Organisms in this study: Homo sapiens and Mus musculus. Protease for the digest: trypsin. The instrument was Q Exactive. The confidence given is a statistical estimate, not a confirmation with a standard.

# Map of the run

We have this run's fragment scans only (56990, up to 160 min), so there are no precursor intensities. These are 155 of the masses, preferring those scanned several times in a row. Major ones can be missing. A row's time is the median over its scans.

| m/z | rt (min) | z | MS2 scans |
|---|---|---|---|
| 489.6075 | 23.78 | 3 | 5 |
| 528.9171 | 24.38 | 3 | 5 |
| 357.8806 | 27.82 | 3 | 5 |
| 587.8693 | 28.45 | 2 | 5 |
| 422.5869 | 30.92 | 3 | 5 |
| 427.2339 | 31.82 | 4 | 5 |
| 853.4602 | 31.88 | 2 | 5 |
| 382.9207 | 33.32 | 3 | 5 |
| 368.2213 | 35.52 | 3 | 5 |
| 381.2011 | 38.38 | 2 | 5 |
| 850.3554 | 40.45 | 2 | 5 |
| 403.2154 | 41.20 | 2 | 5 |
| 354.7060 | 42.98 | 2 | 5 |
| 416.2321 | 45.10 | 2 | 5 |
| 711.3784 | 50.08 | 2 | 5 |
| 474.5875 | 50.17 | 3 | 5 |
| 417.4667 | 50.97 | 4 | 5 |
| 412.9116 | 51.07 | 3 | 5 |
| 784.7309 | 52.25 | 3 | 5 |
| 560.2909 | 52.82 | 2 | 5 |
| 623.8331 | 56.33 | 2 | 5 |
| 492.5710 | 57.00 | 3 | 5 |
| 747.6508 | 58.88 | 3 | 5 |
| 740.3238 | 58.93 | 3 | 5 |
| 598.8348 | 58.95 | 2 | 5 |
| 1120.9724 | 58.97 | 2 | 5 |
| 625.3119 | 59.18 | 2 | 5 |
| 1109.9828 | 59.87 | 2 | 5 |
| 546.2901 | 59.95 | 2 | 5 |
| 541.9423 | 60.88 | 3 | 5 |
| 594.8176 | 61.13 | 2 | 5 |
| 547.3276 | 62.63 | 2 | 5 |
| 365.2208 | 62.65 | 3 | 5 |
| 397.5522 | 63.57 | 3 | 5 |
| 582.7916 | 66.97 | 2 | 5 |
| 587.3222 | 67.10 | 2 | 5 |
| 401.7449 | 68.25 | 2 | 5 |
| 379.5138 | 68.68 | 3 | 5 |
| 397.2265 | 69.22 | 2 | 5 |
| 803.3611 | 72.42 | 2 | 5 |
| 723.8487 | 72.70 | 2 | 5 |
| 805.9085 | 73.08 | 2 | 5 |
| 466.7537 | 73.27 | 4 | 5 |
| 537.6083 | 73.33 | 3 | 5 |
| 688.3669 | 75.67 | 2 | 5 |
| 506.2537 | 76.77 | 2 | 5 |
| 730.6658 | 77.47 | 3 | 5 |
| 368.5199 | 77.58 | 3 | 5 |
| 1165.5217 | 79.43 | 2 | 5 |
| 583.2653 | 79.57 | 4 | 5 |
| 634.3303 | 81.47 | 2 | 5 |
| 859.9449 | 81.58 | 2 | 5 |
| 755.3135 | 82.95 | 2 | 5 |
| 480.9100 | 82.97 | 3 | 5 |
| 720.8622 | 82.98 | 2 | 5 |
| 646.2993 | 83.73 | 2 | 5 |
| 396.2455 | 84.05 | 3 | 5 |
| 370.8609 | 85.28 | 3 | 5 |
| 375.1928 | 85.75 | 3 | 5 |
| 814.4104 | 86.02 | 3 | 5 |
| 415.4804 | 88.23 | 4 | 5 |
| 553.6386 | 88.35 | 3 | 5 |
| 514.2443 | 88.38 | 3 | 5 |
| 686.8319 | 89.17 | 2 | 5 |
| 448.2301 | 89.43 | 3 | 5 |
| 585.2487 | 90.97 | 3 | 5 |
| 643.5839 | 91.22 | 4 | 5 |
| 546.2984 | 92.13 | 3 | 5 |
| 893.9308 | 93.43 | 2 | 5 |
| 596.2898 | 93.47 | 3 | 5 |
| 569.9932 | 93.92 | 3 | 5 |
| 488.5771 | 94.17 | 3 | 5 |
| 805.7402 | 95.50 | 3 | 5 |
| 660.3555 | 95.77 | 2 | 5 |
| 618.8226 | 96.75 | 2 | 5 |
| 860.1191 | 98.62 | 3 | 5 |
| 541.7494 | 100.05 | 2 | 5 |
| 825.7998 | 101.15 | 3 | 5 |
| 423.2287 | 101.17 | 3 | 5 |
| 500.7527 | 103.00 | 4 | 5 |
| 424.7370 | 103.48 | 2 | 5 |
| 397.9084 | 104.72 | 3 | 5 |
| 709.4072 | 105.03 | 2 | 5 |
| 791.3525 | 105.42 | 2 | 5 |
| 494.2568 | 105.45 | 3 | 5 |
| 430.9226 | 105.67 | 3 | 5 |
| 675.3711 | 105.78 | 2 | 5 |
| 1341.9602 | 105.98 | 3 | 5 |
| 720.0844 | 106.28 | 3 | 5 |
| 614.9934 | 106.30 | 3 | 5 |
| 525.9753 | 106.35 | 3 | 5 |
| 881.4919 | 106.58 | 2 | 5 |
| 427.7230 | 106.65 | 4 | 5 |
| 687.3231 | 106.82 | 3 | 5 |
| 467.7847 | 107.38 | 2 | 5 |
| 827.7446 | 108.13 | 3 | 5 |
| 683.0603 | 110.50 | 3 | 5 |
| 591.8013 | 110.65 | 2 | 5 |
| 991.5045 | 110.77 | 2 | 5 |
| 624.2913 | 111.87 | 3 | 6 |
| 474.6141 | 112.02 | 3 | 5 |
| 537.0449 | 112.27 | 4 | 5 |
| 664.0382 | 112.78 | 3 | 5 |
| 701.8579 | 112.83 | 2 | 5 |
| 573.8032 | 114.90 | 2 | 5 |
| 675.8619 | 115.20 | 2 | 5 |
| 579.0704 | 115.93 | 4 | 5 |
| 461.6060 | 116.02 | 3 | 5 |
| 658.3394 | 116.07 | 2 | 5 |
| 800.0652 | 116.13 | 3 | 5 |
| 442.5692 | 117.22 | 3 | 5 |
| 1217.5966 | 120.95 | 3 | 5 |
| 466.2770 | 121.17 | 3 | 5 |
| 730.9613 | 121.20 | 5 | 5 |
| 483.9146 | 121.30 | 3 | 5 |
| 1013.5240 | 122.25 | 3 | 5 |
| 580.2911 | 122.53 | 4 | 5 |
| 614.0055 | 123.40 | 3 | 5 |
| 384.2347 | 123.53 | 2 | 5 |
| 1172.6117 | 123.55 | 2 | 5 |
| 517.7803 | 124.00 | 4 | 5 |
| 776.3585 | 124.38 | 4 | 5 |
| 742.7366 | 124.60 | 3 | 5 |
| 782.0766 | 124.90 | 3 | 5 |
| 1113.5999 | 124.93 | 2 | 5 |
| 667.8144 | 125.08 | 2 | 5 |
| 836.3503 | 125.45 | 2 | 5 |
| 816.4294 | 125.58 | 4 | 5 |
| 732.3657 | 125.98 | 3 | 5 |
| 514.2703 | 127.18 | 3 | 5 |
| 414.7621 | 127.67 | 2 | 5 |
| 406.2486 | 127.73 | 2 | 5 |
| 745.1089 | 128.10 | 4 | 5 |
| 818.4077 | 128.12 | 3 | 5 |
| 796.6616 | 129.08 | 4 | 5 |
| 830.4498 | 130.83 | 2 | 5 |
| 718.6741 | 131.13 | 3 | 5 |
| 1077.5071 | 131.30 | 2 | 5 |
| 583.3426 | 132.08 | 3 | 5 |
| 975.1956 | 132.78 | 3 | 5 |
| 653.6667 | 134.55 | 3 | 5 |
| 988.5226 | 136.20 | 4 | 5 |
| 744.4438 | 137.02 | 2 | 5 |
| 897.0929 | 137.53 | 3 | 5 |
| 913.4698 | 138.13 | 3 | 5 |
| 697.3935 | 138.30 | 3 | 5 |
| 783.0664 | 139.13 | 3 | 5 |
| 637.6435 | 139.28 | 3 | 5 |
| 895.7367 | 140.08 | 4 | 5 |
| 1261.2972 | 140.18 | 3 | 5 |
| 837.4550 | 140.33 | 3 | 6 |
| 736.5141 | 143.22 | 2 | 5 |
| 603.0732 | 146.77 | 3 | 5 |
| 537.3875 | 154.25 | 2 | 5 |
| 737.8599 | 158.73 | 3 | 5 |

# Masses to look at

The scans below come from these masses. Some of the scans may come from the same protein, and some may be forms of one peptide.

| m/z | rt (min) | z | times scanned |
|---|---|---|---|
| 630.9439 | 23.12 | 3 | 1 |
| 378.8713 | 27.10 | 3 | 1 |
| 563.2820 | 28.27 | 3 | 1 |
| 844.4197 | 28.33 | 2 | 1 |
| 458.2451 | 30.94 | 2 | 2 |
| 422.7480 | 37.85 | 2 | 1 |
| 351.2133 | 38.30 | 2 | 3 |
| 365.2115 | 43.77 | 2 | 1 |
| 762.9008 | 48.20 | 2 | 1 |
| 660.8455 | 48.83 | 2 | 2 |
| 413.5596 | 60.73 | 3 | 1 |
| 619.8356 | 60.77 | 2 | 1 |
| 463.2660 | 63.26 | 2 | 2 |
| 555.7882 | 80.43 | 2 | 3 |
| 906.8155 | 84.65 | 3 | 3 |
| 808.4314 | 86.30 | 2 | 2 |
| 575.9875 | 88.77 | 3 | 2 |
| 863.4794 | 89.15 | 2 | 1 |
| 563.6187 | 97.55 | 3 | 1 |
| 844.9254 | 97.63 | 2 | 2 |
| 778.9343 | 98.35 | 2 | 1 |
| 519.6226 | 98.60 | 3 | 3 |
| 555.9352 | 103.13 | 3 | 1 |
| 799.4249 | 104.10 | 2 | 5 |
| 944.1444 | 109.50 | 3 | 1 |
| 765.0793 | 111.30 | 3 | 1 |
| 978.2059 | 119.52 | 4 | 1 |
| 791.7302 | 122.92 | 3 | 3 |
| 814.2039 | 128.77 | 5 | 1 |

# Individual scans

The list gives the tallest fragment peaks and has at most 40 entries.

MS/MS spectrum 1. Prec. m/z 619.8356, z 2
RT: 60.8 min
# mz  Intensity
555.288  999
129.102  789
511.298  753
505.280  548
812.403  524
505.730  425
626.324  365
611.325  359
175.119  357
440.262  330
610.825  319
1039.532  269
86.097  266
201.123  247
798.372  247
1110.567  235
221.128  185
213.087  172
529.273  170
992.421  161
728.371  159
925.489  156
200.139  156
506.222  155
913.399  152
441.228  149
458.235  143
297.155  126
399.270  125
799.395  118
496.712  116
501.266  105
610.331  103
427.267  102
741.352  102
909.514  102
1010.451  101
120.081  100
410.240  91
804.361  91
Sequence: KANLWDAPPAR
Reliability: 99%
Not ruled out: none found
From: Non-receptor tyrosine-protein kinase TNK1 (TNK1, Q13470)
Peaks accounted for:
y1: 175.119
y4: 440.262
y5: 511.298
y6: 626.324
y7: 812.403
y8: 925.489
y9: 1039.532
y10: 1110.567
b2: 200.139
b4: 427.267
b6: 728.371
b3-NH3: 297.155
b4-NH3: 410.240
a4: 399.270
precursor-H2O^2: 610.825
precursor-NH3^2: 611.325
imm L/I: 86.097
Further peaks fit a co-eluting peptide: DLPDGPDAPADR/2 at m/z 619.79, with y4 458.235, y5 529.273, y7 741.352, y8 798.372, y9 913.399, y10 1010.451

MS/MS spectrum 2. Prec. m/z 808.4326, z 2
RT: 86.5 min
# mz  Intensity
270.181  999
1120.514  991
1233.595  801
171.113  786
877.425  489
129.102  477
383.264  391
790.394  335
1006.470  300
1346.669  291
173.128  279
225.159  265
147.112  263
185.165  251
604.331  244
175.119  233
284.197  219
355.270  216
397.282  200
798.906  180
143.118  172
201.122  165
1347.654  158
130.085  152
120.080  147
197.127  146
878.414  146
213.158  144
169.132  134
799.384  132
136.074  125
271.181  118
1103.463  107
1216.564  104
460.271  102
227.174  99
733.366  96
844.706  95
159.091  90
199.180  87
Sequence: VAVILNESGEGSALEK
Reliability: 99%
Not ruled out: none found
From: Zinc-regulated GTPase metalloprotein activator 1E (ZNG1E, Q5RIA9) (or a close relative)
Peaks accounted for:
y1: 147.112
y4: 460.271
y6: 604.331
y7: 733.366
y8: 790.394
y9: 877.425
y10: 1006.470
y11: 1120.514
y12: 1233.595
y13: 1346.669
b2: 171.113
b3: 270.181
b4: 383.264
y1-H2O: 129.102
y1-NH3: 130.085
y12-NH3: 1216.564
a2: 143.118
a4: 355.270
int VI-CO: 185.165
int IL-CO: 199.180
int VI: 213.158
int IL: 227.174
int AVI: 284.197
int AVIL: 397.282

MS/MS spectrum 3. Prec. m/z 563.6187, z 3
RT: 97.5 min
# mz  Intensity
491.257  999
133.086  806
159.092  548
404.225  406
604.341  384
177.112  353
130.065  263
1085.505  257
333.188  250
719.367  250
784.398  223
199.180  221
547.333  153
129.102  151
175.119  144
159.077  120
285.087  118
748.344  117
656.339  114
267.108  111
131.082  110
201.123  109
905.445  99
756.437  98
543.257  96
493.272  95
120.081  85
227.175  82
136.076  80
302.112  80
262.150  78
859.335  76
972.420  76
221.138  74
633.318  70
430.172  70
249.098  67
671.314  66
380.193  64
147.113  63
Sequence: ILEHYQWDLSAASR
Reliability: 99%
Not ruled out: none found
From: Non-receptor tyrosine-protein kinase TNK1 (TNK1, Q13470)
Peaks accounted for:
y1: 175.119
y2: 262.150
y3: 333.188
y4: 404.225
y5: 491.257
y6: 604.341
y7: 719.367
y8: 905.445
b2: 227.175
b4: 493.272
b5: 656.339
b6: 784.398
b8: 1085.505
b8^2: 543.257
a2: 199.180
int SA-CO: 131.082
int SA: 159.077
int LS: 201.123
int EH-H2O: 249.098
int EH: 267.108
int WD: 302.112
int LEH: 380.193
int EHY: 430.172
imm Y: 136.076
imm W: 159.092

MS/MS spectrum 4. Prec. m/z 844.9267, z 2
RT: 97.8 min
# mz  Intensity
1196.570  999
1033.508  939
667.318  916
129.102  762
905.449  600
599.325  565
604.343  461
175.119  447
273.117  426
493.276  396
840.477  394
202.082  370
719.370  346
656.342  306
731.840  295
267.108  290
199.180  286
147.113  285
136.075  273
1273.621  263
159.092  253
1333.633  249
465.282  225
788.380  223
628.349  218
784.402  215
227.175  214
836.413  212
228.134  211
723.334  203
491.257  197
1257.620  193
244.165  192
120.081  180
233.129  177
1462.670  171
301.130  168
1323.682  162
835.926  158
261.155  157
Same neutral mass as scan 3, at another charge and at about the same time. Shared peaks include that scan's b4, b5, b6, y1, y5, y6, y7 and y8.
Sequence: ILEHYQWDLSAASR
Reliability: 99%
Not ruled out: none found
From: Non-receptor tyrosine-protein kinase TNK1 (TNK1, Q13470)
Peaks accounted for:
y1: 175.119
y5: 491.257
y6: 604.343
y7: 719.370
y8: 905.449
y9: 1033.508
y10: 1196.570
y11: 1333.633
y11^2: 667.318
y12: 1462.670
y12^2: 731.840
y13^2: 788.380
b2: 227.175
b4: 493.276
b5: 656.342
b6: 784.402
y12-NH3^2: 723.334
a2: 199.180
a4: 465.282
a5: 628.349
precursor-H2O^2: 835.926
precursor-NH3^2: 836.413
int EH: 267.108
int HY: 301.130
imm Y: 136.075
imm W: 159.092

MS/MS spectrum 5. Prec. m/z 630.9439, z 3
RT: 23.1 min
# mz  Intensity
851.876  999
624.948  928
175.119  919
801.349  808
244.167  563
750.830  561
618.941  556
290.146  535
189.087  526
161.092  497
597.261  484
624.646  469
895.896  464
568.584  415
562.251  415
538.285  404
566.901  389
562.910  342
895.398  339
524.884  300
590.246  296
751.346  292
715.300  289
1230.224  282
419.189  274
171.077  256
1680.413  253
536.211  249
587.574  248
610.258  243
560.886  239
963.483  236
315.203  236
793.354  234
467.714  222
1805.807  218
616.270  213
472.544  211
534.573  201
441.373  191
Sequence: TSTTAEKTDEEEKEDR and a sodium ion in place of a proton (+21.982 Da), position not fixed by the fragments
Reliability: 90%
Not ruled out: none found
From: ATP-dependent RNA helicase DDX19A (DDX19A, Q9NUU7)
Peaks accounted for:
y1: 175.119
y2: 290.146
y3: 419.189
y7^2: 467.714
y8^2: 536.211
y11^2: 715.300
y12^2: 750.830
y13^3: 534.573
y14^2: 851.876
y15^2: 895.398
y15^3: 597.261
b2: 189.087
b14^2: 801.349
b2-H2O: 171.077
a2: 161.092
precursor-H2O^3: 624.948
y15^2+i: 895.896

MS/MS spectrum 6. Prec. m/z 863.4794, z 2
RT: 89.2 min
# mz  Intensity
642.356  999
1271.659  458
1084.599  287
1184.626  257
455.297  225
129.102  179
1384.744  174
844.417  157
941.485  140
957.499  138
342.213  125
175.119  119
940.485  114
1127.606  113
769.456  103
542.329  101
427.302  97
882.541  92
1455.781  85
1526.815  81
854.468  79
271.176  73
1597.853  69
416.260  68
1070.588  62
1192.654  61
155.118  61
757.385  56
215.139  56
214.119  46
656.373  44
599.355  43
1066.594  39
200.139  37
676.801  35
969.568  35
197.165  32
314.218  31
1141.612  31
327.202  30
Sequence: KAAALSGGLLSDPELQR
Reliability: 99%
Not ruled out: none found
From: Non-receptor tyrosine-protein kinase TNK1 (TNK1, Q13470)
Peaks accounted for:
y1: 175.119
y3: 416.260
y5: 642.356
y6: 757.385
y7: 844.417
y8: 957.499
y9: 1070.588
y10: 1127.606
y11: 1184.626
y12: 1271.659
y13: 1384.744
y14: 1455.781
y15: 1526.815
y16: 1597.853
b2: 200.139
b3: 271.176
b4: 342.213
b5: 455.297
b6: 542.329
b7: 599.355
b8: 656.373
b9: 769.456
b10: 882.541
b11: 969.568
b12: 1084.599
b12-H2O: 1066.594
a4: 314.218
a5: 427.302
precursor-H2O^2: 854.468
int AAA: 214.119
int AAAL: 327.202

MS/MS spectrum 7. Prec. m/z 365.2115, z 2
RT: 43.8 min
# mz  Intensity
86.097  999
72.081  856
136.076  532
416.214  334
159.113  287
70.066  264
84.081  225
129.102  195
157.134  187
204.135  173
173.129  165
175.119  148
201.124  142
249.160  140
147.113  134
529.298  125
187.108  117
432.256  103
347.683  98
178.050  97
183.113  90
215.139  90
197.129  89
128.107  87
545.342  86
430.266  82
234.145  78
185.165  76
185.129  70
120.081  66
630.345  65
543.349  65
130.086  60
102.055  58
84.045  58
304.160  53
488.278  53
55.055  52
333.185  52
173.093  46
Sequence: VTLPDGK
Reliability: 99%
Not ruled out: none found
From: Threonine--tRNA ligase 1, cytoplasmic (TARS1, P26639)
Peaks accounted for:
y1: 147.113
y2: 204.135
y4: 416.214
y5: 529.298
y6: 630.345
b2: 201.124
y1-H2O: 129.102
y1-NH3: 130.086
y2-NH3: 187.108
b2-H2O: 183.113
a2: 173.129
int TL-H2O: 197.129
int TL: 215.139
imm P: 70.066
imm V: 72.081
imm K-NH3: 84.081
imm L/I: 86.097

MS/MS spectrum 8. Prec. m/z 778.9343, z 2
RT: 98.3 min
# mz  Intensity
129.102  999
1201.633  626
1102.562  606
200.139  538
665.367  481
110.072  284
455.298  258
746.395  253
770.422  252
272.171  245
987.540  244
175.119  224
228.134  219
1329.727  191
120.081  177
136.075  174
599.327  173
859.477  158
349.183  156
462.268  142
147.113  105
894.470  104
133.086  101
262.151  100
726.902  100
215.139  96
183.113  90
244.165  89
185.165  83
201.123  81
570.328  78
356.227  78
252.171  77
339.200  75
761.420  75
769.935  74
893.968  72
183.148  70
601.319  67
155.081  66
Sequence: NLKVDQLFHLSSR
Reliability: 99%
Not ruled out: none found
From: Non-receptor tyrosine-protein kinase TNK1 (TNK1, Q13470)
Peaks accounted for:
y1: 175.119
y2: 262.151
y3: 349.183
y4: 462.268
y5: 599.327
y6: 746.395
y7: 859.477
y8: 987.540
y9: 1102.562
y10: 1201.633
y10^2: 601.319
y11: 1329.727
y11^2: 665.367
b2: 228.134
b3: 356.227
b4: 455.298
b5: 570.328
b3-NH3: 339.200
a2: 200.139
precursor-NH3^2: 770.422
int LS-H2O: 183.113
int LS: 201.123
imm H: 110.072
imm F: 120.081

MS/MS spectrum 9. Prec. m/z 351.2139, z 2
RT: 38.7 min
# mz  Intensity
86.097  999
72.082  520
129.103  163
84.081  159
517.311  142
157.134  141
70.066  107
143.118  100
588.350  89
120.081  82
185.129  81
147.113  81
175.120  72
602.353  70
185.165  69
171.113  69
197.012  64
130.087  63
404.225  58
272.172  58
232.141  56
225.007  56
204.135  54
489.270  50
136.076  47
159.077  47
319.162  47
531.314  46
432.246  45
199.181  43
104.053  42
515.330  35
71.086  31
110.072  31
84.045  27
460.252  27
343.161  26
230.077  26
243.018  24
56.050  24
Sequence: VAVLDGK
Reliability: 85%
Not ruled out: LGVIGDK (prob. 5%)
The fragments do not clearly separate these candidates.
From: WD repeat-containing protein 82 (WDR82, Q6UXN9) (or a close relative)
Fragments explained for the leading candidate:
y1: 147.113
y2: 204.135
y3: 319.162
y4: 432.246
y5: 531.314
y6: 602.353
b2: 171.113
y1-H2O: 129.103
y1-NH3: 130.087
a2: 143.118
imm V: 72.082
imm K-NH3: 84.081
imm L/I: 86.097

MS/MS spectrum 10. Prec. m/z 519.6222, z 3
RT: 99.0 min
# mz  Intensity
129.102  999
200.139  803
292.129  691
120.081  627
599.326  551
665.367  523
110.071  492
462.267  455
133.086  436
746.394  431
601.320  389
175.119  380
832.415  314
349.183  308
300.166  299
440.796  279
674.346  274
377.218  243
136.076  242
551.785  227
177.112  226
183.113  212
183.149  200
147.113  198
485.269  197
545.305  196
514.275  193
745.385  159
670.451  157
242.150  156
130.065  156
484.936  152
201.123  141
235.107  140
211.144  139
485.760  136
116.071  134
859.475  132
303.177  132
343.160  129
Same neutral mass as scan 8, in a different charge state. The peaks in common include that scan's y1, y3, y4, y5, y6, y7, y10^2 and y11^2.
Sequence: NLKVDQLFHLSSR
Reliability: 99%
Not ruled out: none found
From: Non-receptor tyrosine-protein kinase TNK1 (TNK1, Q13470)
Peaks accounted for:
y1: 175.119
y3: 349.183
y4: 462.267
y5: 599.326
y5^2: 300.166
y6: 746.394
y7: 859.475
y9^2: 551.785
y10^2: 601.320
y11^2: 665.367
y8-H2O^2: 485.269
y8-NH3^2: 485.760
a2: 200.139
int LS-H2O: 183.113
int LS: 201.123
int QL: 242.150
int VDQ: 343.160
imm H: 110.071
imm F: 120.081

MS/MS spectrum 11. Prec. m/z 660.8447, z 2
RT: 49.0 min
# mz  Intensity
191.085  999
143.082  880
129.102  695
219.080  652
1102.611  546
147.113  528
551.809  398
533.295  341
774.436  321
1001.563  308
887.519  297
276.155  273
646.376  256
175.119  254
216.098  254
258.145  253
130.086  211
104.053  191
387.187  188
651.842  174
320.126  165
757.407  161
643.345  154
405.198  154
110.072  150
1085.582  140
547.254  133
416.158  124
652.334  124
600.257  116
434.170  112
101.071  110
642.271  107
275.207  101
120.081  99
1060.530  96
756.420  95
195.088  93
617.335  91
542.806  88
Sequence: SMTNLQIKEEK
Reliability: 99%
Not ruled out: none found
From: ATP-dependent RNA helicase DDX19A (DDX19A, Q9NUU7)
Peaks accounted for:
y1: 147.113
y2: 276.155
y3: 405.198
y4: 533.295
y5: 646.376
y6: 774.436
y7: 887.519
y8: 1001.563
y9: 1102.611
y9^2: 551.809
y10^2: 617.335
b2: 219.080
b3: 320.126
b4: 434.170
b5: 547.254
y1-H2O: 129.102
y1-NH3: 130.086
y2-H2O: 258.145
y3-H2O: 387.187
y6-H2O: 756.420
y6-NH3: 757.407
y9-NH3: 1085.582
y9-H2O^2: 542.806
b4-H2O: 416.158
a2: 191.085
precursor-H2O^2: 651.842
precursor-NH3^2: 652.334
int TN: 216.098
imm Q: 101.071
imm M: 104.053

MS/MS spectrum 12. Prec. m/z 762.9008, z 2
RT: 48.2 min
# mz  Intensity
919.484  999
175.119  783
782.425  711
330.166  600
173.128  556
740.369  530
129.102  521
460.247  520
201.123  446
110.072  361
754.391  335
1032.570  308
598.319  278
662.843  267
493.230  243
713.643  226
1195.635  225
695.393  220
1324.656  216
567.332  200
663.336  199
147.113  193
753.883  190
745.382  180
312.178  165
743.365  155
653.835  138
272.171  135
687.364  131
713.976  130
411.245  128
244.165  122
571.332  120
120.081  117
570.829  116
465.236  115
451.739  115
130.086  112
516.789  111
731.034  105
Sequence: TVEYLHSQGVVHR
Reliability: 99%
Not ruled out: none found
From: Ribosomal protein S6 kinase alpha-1 (RPS6KA1, Q15418)
Peaks accounted for:
y1: 175.119
y2: 312.178
y3: 411.245
y5: 567.332
y6: 695.393
y7: 782.425
y8: 919.484
y8^2: 460.247
y9: 1032.570
y9^2: 516.789
y10: 1195.635
y10^2: 598.319
y11^2: 662.843
b2: 201.123
b3: 330.166
b4: 493.230
b6: 743.365
y11-H2O^2: 653.835
a2: 173.128
a4: 465.236
precursor-NH3^2: 754.391
imm H: 110.072

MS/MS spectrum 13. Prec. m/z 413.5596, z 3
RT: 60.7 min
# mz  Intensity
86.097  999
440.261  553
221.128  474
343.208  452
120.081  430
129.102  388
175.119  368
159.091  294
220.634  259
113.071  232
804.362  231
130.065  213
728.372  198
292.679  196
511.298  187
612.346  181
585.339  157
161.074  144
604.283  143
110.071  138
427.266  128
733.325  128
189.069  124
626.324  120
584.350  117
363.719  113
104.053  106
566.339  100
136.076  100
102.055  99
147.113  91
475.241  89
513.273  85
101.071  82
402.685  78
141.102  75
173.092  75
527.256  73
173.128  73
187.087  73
The same neutral mass as scan 1, in a different charge state and at about the same time. Shared peaks include that scan's b4, b6, y1, y4, y5 and y6.
Sequence: KANLWDAPPAR
Reliability: 99%
Not ruled out: none found
From: Non-receptor tyrosine-protein kinase TNK1 (TNK1, Q13470)
Peaks accounted for:
y1: 175.119
y3: 343.208
y4: 440.261
y4^2: 220.634
y5: 511.298
y6: 626.324
b4: 427.266
b6: 728.372
imm L/I: 86.097
imm W: 159.091
Further peaks fit a co-eluting peptide: TFGMAEEYHR/3 at m/z 414.18, with y3 475.241, y4 604.283, y5 733.325, y6 804.362

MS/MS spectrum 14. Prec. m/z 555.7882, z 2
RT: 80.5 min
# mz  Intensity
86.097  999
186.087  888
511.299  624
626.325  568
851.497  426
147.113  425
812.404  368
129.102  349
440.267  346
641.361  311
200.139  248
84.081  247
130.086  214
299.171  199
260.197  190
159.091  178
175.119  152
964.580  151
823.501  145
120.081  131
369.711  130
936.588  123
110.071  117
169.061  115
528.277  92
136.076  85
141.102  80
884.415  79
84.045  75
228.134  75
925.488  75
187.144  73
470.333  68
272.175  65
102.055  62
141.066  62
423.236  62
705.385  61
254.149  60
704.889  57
Compared with scan 1, this peptide measures about 128.09 Da lighter. Shared peaks include that scan's y1, y5, y6, y7 and y8. Shifted by that mass: that scan's b4 to 299.171 (b3 here).
Sequence: ANLWDAPPAR
Reliability: 99%
Not ruled out: none found
From: Non-receptor tyrosine-protein kinase TNK1 (TNK1, Q13470)
Peaks accounted for:
y1: 175.119
y5: 511.299
y6: 626.325
y7: 812.404
y8: 925.488
b2: 186.087
b3: 299.171
y4-NH3: 423.236
b2-NH3: 169.061
int NL-CO: 200.139
int NL: 228.134
imm L/I: 86.097
imm W: 159.091
Further peaks fit a co-eluting peptide: RLEEIPLIK/2 at m/z 555.85, with y1 147.113, y2 260.197, y4 470.333, b4 528.277, b5 641.361, b7 851.497, b8 964.580

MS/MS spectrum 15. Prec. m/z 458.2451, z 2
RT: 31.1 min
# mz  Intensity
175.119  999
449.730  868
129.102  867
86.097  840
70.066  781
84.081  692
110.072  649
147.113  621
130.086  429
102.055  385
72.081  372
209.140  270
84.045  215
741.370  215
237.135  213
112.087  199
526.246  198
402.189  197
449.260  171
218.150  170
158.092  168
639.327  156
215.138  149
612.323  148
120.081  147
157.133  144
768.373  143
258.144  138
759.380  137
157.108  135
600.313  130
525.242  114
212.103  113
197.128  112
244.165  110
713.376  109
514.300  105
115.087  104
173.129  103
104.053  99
Sequence: RNMPLER
Reliability: 98%
Not ruled out: none found
From: Non-receptor tyrosine-protein kinase TNK1 (TNK1, Q13470)
Peaks accounted for:
y1: 175.119
y4: 514.300
y6: 759.380
b3: 402.189
b5: 612.323
b6: 741.370
y1-H2O: 157.108
y1-NH3: 158.092
a6: 713.376
precursor-NH3^2: 449.730
imm P: 70.066
imm E-H2O: 84.045
imm L/I: 86.097
imm E: 102.055
imm M: 104.053
imm R-NH3: 112.087

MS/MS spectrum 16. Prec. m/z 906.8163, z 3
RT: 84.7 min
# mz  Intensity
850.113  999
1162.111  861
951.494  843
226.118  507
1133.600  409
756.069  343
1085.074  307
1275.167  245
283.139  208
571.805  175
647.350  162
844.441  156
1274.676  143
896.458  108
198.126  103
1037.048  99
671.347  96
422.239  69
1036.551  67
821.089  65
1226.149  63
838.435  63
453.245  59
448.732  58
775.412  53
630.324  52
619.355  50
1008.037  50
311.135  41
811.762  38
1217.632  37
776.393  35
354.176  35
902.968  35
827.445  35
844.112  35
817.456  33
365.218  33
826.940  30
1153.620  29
Sequence: AVPQGPPGLPPRPPLSSSSPQPSQPSR
Reliability: 90%
Not ruled out: none found
From: Non-receptor tyrosine-protein kinase TNK1 (TNK1, Q13470)
Peaks accounted for:
y6: 671.347
y8: 896.458
y8^2: 448.732
y15^2: 776.393
y17^2: 902.968
y18^2: 951.494
y19^2: 1008.037
y20^2: 1036.551
y21^2: 1085.074
y22^2: 1133.600
y23^2: 1162.111
y24^2: 1226.149
y25^2: 1274.676
y25^3: 850.113
b5: 453.245
b7: 647.350
b9: 817.456
y24-NH3^2: 1217.632
b7-NH3: 630.324
a7: 619.355
int PQ: 226.118
int PQG: 283.139
int PPGL: 365.218
y20^2+i: 1037.048
y25^2+i: 1275.167

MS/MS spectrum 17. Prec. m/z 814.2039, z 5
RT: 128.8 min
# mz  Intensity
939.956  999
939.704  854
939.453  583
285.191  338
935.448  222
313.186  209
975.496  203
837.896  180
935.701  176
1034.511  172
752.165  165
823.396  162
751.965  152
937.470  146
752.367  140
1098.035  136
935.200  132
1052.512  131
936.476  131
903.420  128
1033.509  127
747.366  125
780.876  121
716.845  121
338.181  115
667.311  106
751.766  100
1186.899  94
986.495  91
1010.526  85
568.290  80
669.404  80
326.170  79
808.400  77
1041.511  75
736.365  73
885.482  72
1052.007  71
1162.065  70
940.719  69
Sequence: AAAVPVEFQEHHLSEVQNMASEEKLEQVLSSMKENK
Reliability: 60%
Not ruled out: something unlisted (prob. 40%)
From: Isocitrate dehydrogenase [NAD] subunit beta, mitochondrial (IDH3B, O43837), if the peptide is right
Peaks accounted for:
y6: 736.365
y7: 823.396
y8: 936.476
y17^2: 975.496
y19^2: 1098.035
y20^2: 1162.065
y30^3: 1186.899
b4: 313.186
a4: 285.191
Further peaks fit a co-eluting peptide: ISHMVIEEVNFMQNHLEIEK/3 at m/z 814.08, with b3 338.181, b5 568.290, b8 939.453, y8 1010.526

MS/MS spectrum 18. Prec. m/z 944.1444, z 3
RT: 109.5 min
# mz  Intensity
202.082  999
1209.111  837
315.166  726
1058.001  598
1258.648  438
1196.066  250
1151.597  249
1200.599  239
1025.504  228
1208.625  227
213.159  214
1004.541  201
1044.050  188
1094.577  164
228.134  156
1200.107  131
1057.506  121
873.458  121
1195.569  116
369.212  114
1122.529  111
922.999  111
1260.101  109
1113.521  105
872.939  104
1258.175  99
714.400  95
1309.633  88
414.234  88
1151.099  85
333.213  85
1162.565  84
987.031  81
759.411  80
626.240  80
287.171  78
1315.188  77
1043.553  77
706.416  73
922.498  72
Sequence: SNLVDNTNQVEVLQ(deam)RDPNSPLYSVK
Reliability: 55%
Not ruled out: SNLVDNTNQVEVLQRDPN(deam)SPLYSVK (prob. 40%)
Positional isomers that this scan does not fully resolve.
From: ATP-dependent RNA helicase DDX19A (DDX19A, Q9NUU7) (or a close relative)
Fragments explained for the leading candidate:
y3: 333.213
y6: 706.416
y9: 1004.541
y13^2: 759.411
y15^2: 873.458
y16^2: 922.999
y17^2: 987.031
y18^2: 1044.050
y19^2: 1094.577
y20^2: 1151.597
y21^2: 1209.111
y22^2: 1258.648
y23^2: 1315.188
b2: 202.082
b3: 315.166
b4: 414.234
y21-H2O^2: 1200.107
y21-NH3^2: 1200.599
a3: 287.171
int LV: 213.159
int NL: 228.134

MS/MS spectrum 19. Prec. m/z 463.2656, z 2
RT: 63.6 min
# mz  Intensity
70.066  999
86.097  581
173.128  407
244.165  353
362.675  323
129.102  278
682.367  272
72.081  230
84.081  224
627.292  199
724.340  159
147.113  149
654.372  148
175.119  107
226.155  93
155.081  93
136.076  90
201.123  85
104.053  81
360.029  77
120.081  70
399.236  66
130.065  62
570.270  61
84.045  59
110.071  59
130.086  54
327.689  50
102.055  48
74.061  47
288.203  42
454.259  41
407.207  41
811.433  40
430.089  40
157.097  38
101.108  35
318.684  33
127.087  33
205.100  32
Sequence: ERLPWPK
Reliability: 95%
Not ruled out: none found
From: Non-receptor tyrosine-protein kinase TNK1 (TNK1, Q13470)
Peaks accounted for:
y1: 147.113
y2: 244.165
b3: 399.236
b5: 682.367
y1-H2O: 129.102
y1-NH3: 130.086
y2-H2O: 226.155
a1: 102.055
a5: 654.372
precursor-H2O^2: 454.259
imm P: 70.066
imm E-H2O: 84.045
imm K-NH3: 84.081
imm L/I: 86.097
imm K: 101.108
Further peaks fit a co-eluting peptide: SLPGYMTR/2 at m/z 462.73, with y1 175.119, b2 201.123, y3 407.207, y4 570.270, y5 627.292, y6 724.340

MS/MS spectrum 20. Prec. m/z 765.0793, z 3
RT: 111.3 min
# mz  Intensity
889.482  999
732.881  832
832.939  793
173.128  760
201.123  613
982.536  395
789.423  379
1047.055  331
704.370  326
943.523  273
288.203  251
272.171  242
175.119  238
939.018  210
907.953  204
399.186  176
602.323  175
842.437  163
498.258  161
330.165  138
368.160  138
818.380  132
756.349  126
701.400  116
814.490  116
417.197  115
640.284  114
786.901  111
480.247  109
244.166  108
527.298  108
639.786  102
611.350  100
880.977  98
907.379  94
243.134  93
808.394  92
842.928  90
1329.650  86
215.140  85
Sequence: SLESVLSLGPRPTGGGSSPPEIR
Reliability: 75%
Not ruled out: SLESVLSLGPRPTGGGSSPPELR (prob. 25%)
Leucine and isoleucine cannot be told apart here.
From: Non-receptor tyrosine-protein kinase TNK1 (TNK1, Q13470)
Fragments explained for the leading candidate:
y1: 175.119
y2: 288.203
y5: 611.350
y8: 842.437
y14^2: 704.370
y15^2: 732.881
y16^2: 789.423
y17^2: 832.939
y18^2: 889.482
y19^2: 939.018
y20^2: 982.536
y21^2: 1047.055
b2: 201.123
b3: 330.165
b4: 417.197
b4-H2O: 399.186
b5-H2O: 498.258
a2: 173.128
int LE-CO: 215.140
int LE: 243.134

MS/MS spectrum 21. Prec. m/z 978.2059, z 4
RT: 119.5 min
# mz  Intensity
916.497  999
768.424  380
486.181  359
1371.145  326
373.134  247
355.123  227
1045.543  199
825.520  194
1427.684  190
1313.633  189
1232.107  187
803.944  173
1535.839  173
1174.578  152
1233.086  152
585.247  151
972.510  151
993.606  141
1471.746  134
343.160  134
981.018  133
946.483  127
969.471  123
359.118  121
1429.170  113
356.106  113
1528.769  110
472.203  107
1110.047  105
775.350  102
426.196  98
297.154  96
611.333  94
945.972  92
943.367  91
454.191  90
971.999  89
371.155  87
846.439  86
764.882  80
Sequence: (ac)-AEQDVENDLLDYDEEEEPQAPQESTPAPPKKDIK
Reliability: 99%
Not ruled out: none found
From: ATP-dependent RNA helicase DDX39A (DDX39A, O00148)
Peaks accounted for:
y7: 825.520
y9: 993.606
y14: 1535.839
y14^2: 768.424
y15^2: 803.944
y17^2: 916.497
y17^3: 611.333
y18^2: 981.018
y19^2: 1045.543
y20^2: 1110.047
y21^2: 1174.578
y22^2: 1232.107
y23^2: 1313.633
y24^2: 1371.145
y25^2: 1427.684
b3: 371.155
b4: 486.181
b5: 585.247
b8: 943.367
y18-H2O^2: 971.999
y18-NH3^2: 972.510
a3: 343.160
int PQA: 297.154
int EQD-H2O: 355.123
int END: 359.118
int EQD: 373.134
int EPQA: 426.196
int EQDV: 472.203

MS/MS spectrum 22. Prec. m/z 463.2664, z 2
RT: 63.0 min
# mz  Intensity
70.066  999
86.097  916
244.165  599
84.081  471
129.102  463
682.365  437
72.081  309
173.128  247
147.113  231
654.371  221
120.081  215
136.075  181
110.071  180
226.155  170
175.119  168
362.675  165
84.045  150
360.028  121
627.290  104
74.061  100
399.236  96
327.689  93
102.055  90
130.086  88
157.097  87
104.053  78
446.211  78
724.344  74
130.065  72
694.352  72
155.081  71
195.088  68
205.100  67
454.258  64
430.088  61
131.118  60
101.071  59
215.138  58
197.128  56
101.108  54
Same precursor as scan 19. The peaks in common include scan 19's b3, b5, y1 and y2.
Sequence: ERLPWPK
Reliability: 95%
Not ruled out: none found
From: Non-receptor tyrosine-protein kinase TNK1 (TNK1, Q13470)
Peaks accounted for:
y1: 147.113
y2: 244.165
b3: 399.236
b5: 682.365
y1-H2O: 129.102
y1-NH3: 130.086
y2-H2O: 226.155
a1: 102.055
a5: 654.371
precursor-H2O^2: 454.258
imm P: 70.066
imm E-H2O: 84.045
imm K-NH3: 84.081
imm L/I: 86.097
imm K: 101.108

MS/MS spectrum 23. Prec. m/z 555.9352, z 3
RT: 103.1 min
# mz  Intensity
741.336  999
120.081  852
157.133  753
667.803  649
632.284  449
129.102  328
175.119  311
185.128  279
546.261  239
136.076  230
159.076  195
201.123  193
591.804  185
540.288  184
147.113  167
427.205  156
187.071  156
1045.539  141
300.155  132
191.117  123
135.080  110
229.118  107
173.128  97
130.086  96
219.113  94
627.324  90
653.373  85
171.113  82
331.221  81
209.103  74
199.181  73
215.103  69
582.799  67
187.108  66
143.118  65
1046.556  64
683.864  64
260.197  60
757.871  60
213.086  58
Sequence: ALFAGDIEEMEERR
Reliability: 90%
Not ruled out: none found
From: Zinc phosphodiesterase ELAC protein 2 (ELAC2, Q9BQ52)
Peaks accounted for:
y1: 175.119
y2: 331.221
y8^2: 546.261
y10^2: 632.284
y11^2: 667.803
y12^2: 741.336
b2: 185.128
a2: 157.133
int FA-CO: 191.117
int DI-CO: 201.123
int FA: 219.113
int DI: 229.118
imm F: 120.081
Further peaks fit a co-eluting peptide: DALLAHGTSFLLHDR/3 at m/z 555.96, with b2 187.071, b3 300.155, y3 427.205, y4 540.288, y5 653.373, y9 1045.539

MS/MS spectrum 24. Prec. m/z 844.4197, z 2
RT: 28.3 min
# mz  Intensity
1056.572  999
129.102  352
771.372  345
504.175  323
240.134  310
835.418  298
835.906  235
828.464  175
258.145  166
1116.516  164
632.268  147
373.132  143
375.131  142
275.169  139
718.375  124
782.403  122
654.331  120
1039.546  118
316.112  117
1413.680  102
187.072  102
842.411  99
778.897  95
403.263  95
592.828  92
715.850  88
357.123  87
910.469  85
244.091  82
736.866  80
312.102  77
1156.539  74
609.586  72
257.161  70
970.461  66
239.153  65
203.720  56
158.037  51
Sequence: MGGEEKPIGAGEEKQK
Reliability: 99%
Not ruled out: none found
From: Threonine--tRNA ligase 1, cytoplasmic (TARS1, P26639)
Peaks accounted for:
y2: 275.169
y3: 403.263
y6: 718.375
y10: 1056.572
y11^2: 592.828
y15^2: 778.897
b4: 375.131
b5: 504.175
b6: 632.268
b8: 842.411
b10: 970.461
b12: 1156.539
b14: 1413.680
b15^2: 771.372
y1-H2O: 129.102
y2-H2O: 257.161
y2-NH3: 258.145
y10-NH3: 1039.546
b4-H2O: 357.123
precursor-H2O^2: 835.418
precursor-NH3^2: 835.906
int GE: 187.072
int GGE: 244.091
int GEE: 316.112
int GGEE: 373.132

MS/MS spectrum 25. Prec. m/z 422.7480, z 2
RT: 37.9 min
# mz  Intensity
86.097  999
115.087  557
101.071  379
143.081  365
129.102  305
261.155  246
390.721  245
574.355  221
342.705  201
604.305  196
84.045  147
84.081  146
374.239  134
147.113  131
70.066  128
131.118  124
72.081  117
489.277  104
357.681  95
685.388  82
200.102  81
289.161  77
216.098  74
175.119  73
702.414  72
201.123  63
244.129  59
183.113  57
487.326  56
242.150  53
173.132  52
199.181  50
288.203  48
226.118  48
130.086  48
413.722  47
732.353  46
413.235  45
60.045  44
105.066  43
Sequence: AAQSLLNK
Reliability: 99%
Not ruled out: none found
From: ATP-dependent RNA helicase DDX19A (DDX19A, Q9NUU7) (or a close relative)
Peaks accounted for:
y1: 147.113
y2: 261.155
y3: 374.239
y4: 487.326
y5: 574.355
y6: 702.414
b2: 143.081
y1-H2O: 129.102
y1-NH3: 130.086
y2-NH3: 244.129
y6-NH3: 685.388
y6-H2O^2: 342.705
a2: 115.087
int SL-H2O: 183.113
int AQ: 200.102
int SL: 201.123
int QS: 216.098
imm S: 60.045
imm Q-NH3: 84.045
imm K-NH3: 84.081
imm L/I: 86.097
imm Q: 101.071

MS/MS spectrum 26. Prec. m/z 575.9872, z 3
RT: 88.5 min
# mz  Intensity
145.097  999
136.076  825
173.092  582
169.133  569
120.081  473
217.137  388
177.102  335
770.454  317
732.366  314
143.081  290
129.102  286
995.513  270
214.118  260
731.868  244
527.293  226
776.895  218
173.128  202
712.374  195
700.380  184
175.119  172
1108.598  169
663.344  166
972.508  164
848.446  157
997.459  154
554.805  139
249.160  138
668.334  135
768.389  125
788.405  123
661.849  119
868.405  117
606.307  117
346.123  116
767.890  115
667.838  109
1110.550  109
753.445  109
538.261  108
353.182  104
Sequence: AAALSGGLLSDPELQRK
Reliability: 90%
Not ruled out: none found
From: Non-receptor tyrosine-protein kinase TNK1 (TNK1, Q13470)
Peaks accounted for:
y6: 770.454
y8: 972.508
y13^2: 700.380
b2: 143.081
b3: 214.118
y1-H2O: 129.102

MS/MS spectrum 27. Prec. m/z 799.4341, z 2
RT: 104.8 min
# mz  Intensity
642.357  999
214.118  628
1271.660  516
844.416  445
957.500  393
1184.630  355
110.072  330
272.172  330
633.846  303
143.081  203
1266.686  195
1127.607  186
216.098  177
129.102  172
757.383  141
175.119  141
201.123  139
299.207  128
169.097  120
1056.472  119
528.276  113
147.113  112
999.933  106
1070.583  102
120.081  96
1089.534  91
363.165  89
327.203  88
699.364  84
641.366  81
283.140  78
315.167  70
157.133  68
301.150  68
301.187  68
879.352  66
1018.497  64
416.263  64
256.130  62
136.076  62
Relative to scan 26, the neutral mass is about 128.09 Da lighter. Shared peaks include scan 26's b2 and b3. Moved by the same mass: that scan's y6 to 642.357 (y5 here), y8 to 844.416 (y7 here).
Sequence: AAALSGGLLSDPELQR
Reliability: 99%
Not ruled out: none found
From: Non-receptor tyrosine-protein kinase TNK1 (TNK1, Q13470)
Peaks accounted for:
y1: 175.119
y3: 416.263
y5: 642.357
y6: 757.383
y7: 844.416
y8: 957.500
y9: 1070.583
y10: 1127.607
y11: 1184.630
y12: 1271.660
b2: 143.081
b3: 214.118
b4: 327.203
b7: 528.276
b8: 641.366
a4: 299.207
int LS: 201.123
int LSGG: 315.167

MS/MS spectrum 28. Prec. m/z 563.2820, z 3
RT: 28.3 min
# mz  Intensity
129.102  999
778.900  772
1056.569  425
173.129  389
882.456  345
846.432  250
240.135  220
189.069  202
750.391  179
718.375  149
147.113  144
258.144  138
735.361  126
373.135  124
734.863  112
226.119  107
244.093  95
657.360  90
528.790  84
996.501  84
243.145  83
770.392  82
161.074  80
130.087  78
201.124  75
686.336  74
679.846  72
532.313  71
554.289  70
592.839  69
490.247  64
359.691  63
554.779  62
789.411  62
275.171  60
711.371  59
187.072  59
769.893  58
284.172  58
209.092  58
Same neutral mass as scan 24, in a different charge state and at about the same time. Recurring here: that scan's y2, y6, y10, y11^2 and y15^2.
Sequence: MGGEEKPIGAGEEKQK
Reliability: 99%
Not ruled out: none found
From: Threonine--tRNA ligase 1, cytoplasmic (TARS1, P26639)
Peaks accounted for:
y1: 147.113
y2: 275.171
y4: 532.313
y6: 718.375
y6^2: 359.691
y7: 789.411
y8: 846.432
y10: 1056.569
y10^2: 528.790
y11^2: 592.839
y12^2: 657.360
y14^2: 750.391
y15^2: 778.900
b2: 189.069
y1-H2O: 129.102
y1-NH3: 130.087
y2-NH3: 258.144
y15-H2O^2: 769.893
y15-NH3^2: 770.392
a2: 161.074
int GE: 187.072
int GGE: 244.093
int GGEE: 373.135

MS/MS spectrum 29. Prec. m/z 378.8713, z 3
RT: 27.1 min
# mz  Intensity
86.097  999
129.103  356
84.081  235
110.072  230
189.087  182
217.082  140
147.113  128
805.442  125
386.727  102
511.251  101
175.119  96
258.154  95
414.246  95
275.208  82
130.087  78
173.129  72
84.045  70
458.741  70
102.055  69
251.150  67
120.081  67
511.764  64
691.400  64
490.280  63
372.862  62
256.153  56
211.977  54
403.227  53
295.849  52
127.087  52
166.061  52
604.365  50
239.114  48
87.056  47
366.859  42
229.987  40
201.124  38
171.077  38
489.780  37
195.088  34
Sequence: LSENSSEIKK
Reliability: 99%
Not ruled out: none found
From: Vacuolar protein sorting-associated protein 8 homolog (VPS8, Q8N3P4)
Peaks accounted for:
y1: 147.113
y2: 275.208
y5: 604.365
y6: 691.400
y7: 805.442
y7^2: 403.227
b2: 201.124
y1-H2O: 129.103
y1-NH3: 130.087
y8-H2O^2: 458.741
a2: 173.129
int SE-CO: 189.087
int SE: 217.082
imm E-H2O: 84.045
imm K-NH3: 84.081
imm L/I: 86.097
imm N: 87.056
imm E: 102.055

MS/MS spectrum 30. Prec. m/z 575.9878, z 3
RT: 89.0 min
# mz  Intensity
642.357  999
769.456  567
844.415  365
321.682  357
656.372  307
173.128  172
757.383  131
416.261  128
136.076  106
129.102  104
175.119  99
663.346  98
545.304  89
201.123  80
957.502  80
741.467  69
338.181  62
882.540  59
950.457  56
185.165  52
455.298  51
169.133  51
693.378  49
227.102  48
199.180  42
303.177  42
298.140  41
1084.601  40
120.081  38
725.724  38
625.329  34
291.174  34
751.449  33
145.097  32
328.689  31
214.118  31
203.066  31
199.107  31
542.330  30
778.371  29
Same neutral mass as scan 6, at another charge and at about the same time. The peaks in common include scan 6's b10, b12, y1, y3, y5, y6, y7 and y8.
Sequence: KAAALSGGLLSDPELQR
Reliability: 99%
Not ruled out: none found
From: Non-receptor tyrosine-protein kinase TNK1 (TNK1, Q13470)
Peaks accounted for:
y1: 175.119
y2: 303.177
y3: 416.261
y4: 545.304
y5: 642.357
y5^2: 321.682
y6: 757.383
y7: 844.415
y8: 957.502
b5: 455.298
b6: 542.330
b8: 656.372
b8^2: 328.689
b9: 769.456
b10: 882.540
b12: 1084.601
y5-NH3: 625.329
b7-H2O^2: 291.174
b9-H2O: 751.449
int LS-CO: 173.128
int PE-CO: 199.107
int LS: 201.123
int SD: 203.066
int AAA: 214.118
int PE: 227.102

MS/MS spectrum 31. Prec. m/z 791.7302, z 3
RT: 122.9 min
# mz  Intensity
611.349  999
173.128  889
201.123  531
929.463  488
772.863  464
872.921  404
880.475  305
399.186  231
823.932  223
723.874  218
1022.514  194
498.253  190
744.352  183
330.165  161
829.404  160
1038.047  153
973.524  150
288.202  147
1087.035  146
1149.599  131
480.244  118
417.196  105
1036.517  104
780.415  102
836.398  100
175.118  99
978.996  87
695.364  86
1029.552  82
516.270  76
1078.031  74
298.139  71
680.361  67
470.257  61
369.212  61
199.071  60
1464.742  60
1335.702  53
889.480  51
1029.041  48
Sequence: SLESVLSLGPRPTGGGSS(ph)PPEIR
Reliability: 90%
Not ruled out: SLESVLSLGPRPTGGGS(ph)SPPEIR (prob. 10%)
Positional isomers that this scan does not fully resolve.
From: Non-receptor tyrosine-protein kinase TNK1 (TNK1, Q13470)
Fragments explained for the leading candidate:
y1: 175.118
y2: 288.202
y5: 611.349
y14^2: 744.352
y15^2: 772.863
y16^2: 829.404
y17^2: 872.921
y18^2: 929.463
y19^2: 978.996
y20^2: 1022.514
y21^2: 1087.035
b2: 201.123
b3: 330.165
b4: 417.196
b5: 516.270
y14-H3PO4^2: 695.364
y15-H3PO4^2: 723.874
y16-H3PO4^2: 780.415
y17-H3PO4^2: 823.932
y18-H3PO4^2: 880.475
y20-H3PO4^2: 973.524
y21-H3PO4^2: 1038.047
y21-H2O^2: 1078.031
b4-H2O: 399.186
b5-H2O: 498.253
a2: 173.128

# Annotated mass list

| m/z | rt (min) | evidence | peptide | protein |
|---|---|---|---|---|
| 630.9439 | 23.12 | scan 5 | TSTTAEKTDEEEKEDR with a sodium ion in place of a proton (+21.982 Da); the site is not settled | DDX19A |
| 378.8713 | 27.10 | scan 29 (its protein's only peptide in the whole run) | LSENSSEIKK | VPS8 (rests on one peptide) |
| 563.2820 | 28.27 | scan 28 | MGGEEKPIGAGEEKQK | TARS1 |
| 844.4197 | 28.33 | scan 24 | MGGEEKPIGAGEEKQK | TARS1 |
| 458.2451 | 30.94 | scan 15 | RNMPLER | TNK1 |
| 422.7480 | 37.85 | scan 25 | AAQSLLNK | DDX19A (or a close relative) |
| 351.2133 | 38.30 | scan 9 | VAVLDGK | WDR82 (or a close relative) |
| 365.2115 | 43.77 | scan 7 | VTLPDGK | TARS1 |
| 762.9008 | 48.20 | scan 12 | TVEYLHSQGVVHR | RPS6KA1 |
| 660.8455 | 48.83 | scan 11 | SMTNLQIKEEK | DDX19A |
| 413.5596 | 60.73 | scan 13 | KANLWDAPPAR | TNK1 |
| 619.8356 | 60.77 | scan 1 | KANLWDAPPAR | TNK1 |
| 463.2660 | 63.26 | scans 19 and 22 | ERLPWPK | TNK1 |
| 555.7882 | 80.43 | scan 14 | ANLWDAPPAR | TNK1 |
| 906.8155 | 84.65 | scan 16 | AVPQGPPGLPPRPPLSSSSPQPSQPSR | TNK1 |
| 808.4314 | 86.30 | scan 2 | VAVILNESGEGSALEK | ZNG1E (or a close relative) |
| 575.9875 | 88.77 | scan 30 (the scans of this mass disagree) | KAAALSGGLLSDPELQR | TNK1 |
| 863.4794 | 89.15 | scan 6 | KAAALSGGLLSDPELQR | TNK1 |
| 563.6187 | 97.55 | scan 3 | ILEHYQWDLSAASR | TNK1 |
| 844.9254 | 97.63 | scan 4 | ILEHYQWDLSAASR | TNK1 |
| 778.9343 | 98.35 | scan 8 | NLKVDQLFHLSSR | TNK1 |
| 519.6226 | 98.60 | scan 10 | NLKVDQLFHLSSR | TNK1 |
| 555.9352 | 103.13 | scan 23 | ALFAGDIEEMEERR | ELAC2 |
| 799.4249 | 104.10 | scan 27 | AAALSGGLLSDPELQR | TNK1 |
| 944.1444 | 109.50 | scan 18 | SNLVDNTNQVEVLQ(deam)RDPNSPLYSVK (site uncertain) | DDX19A (or a close relative) |
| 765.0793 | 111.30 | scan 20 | SLESVLSLGPRPTGGGSSPPEIR (I or L uncertain) | TNK1 |
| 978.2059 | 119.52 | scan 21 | (ac)-AEQDVENDLLDYDEEEEPQAPQESTPAPPKKDIK | DDX39A |
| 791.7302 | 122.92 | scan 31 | SLESVLSLGPRPTGGGSS(ph)PPEIR (site uncertain) | TNK1 |
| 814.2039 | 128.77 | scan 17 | AAAVPVEFQEHHLSEVQNMASEEKLEQVLSSMKENK (uncertain) | IDH3B, if the peptide is right |

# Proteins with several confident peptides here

- Scans 1, 3, 4, 6, 8, 10, 13, 14, 15, 16, 19, 20, 22, 26, 27, 30 and 31: 11 peptides of Non-receptor tyrosine-protein kinase TNK1 (TNK1, Q13470). These scans cover residues 475-485, 489-495, 502-524, 528-561, 577-594, 627-639 and 647-660 of its 666 residues.
- Scans 5, 11, 18 and 25: 4 peptides of ATP-dependent RNA helicase DDX19A (DDX19A, Q9NUU7). These scans cover residues 19-29, 40-63 and 67-91 of its 478 residues. 2 of the peptides could also come from a close relative.
- Scans 7, 24 and 28: 2 peptides of Threonine--tRNA ligase 1, cytoplasmic (TARS1, P26639). These scans cover residues 13-28 and 85-91 of its 723 residues.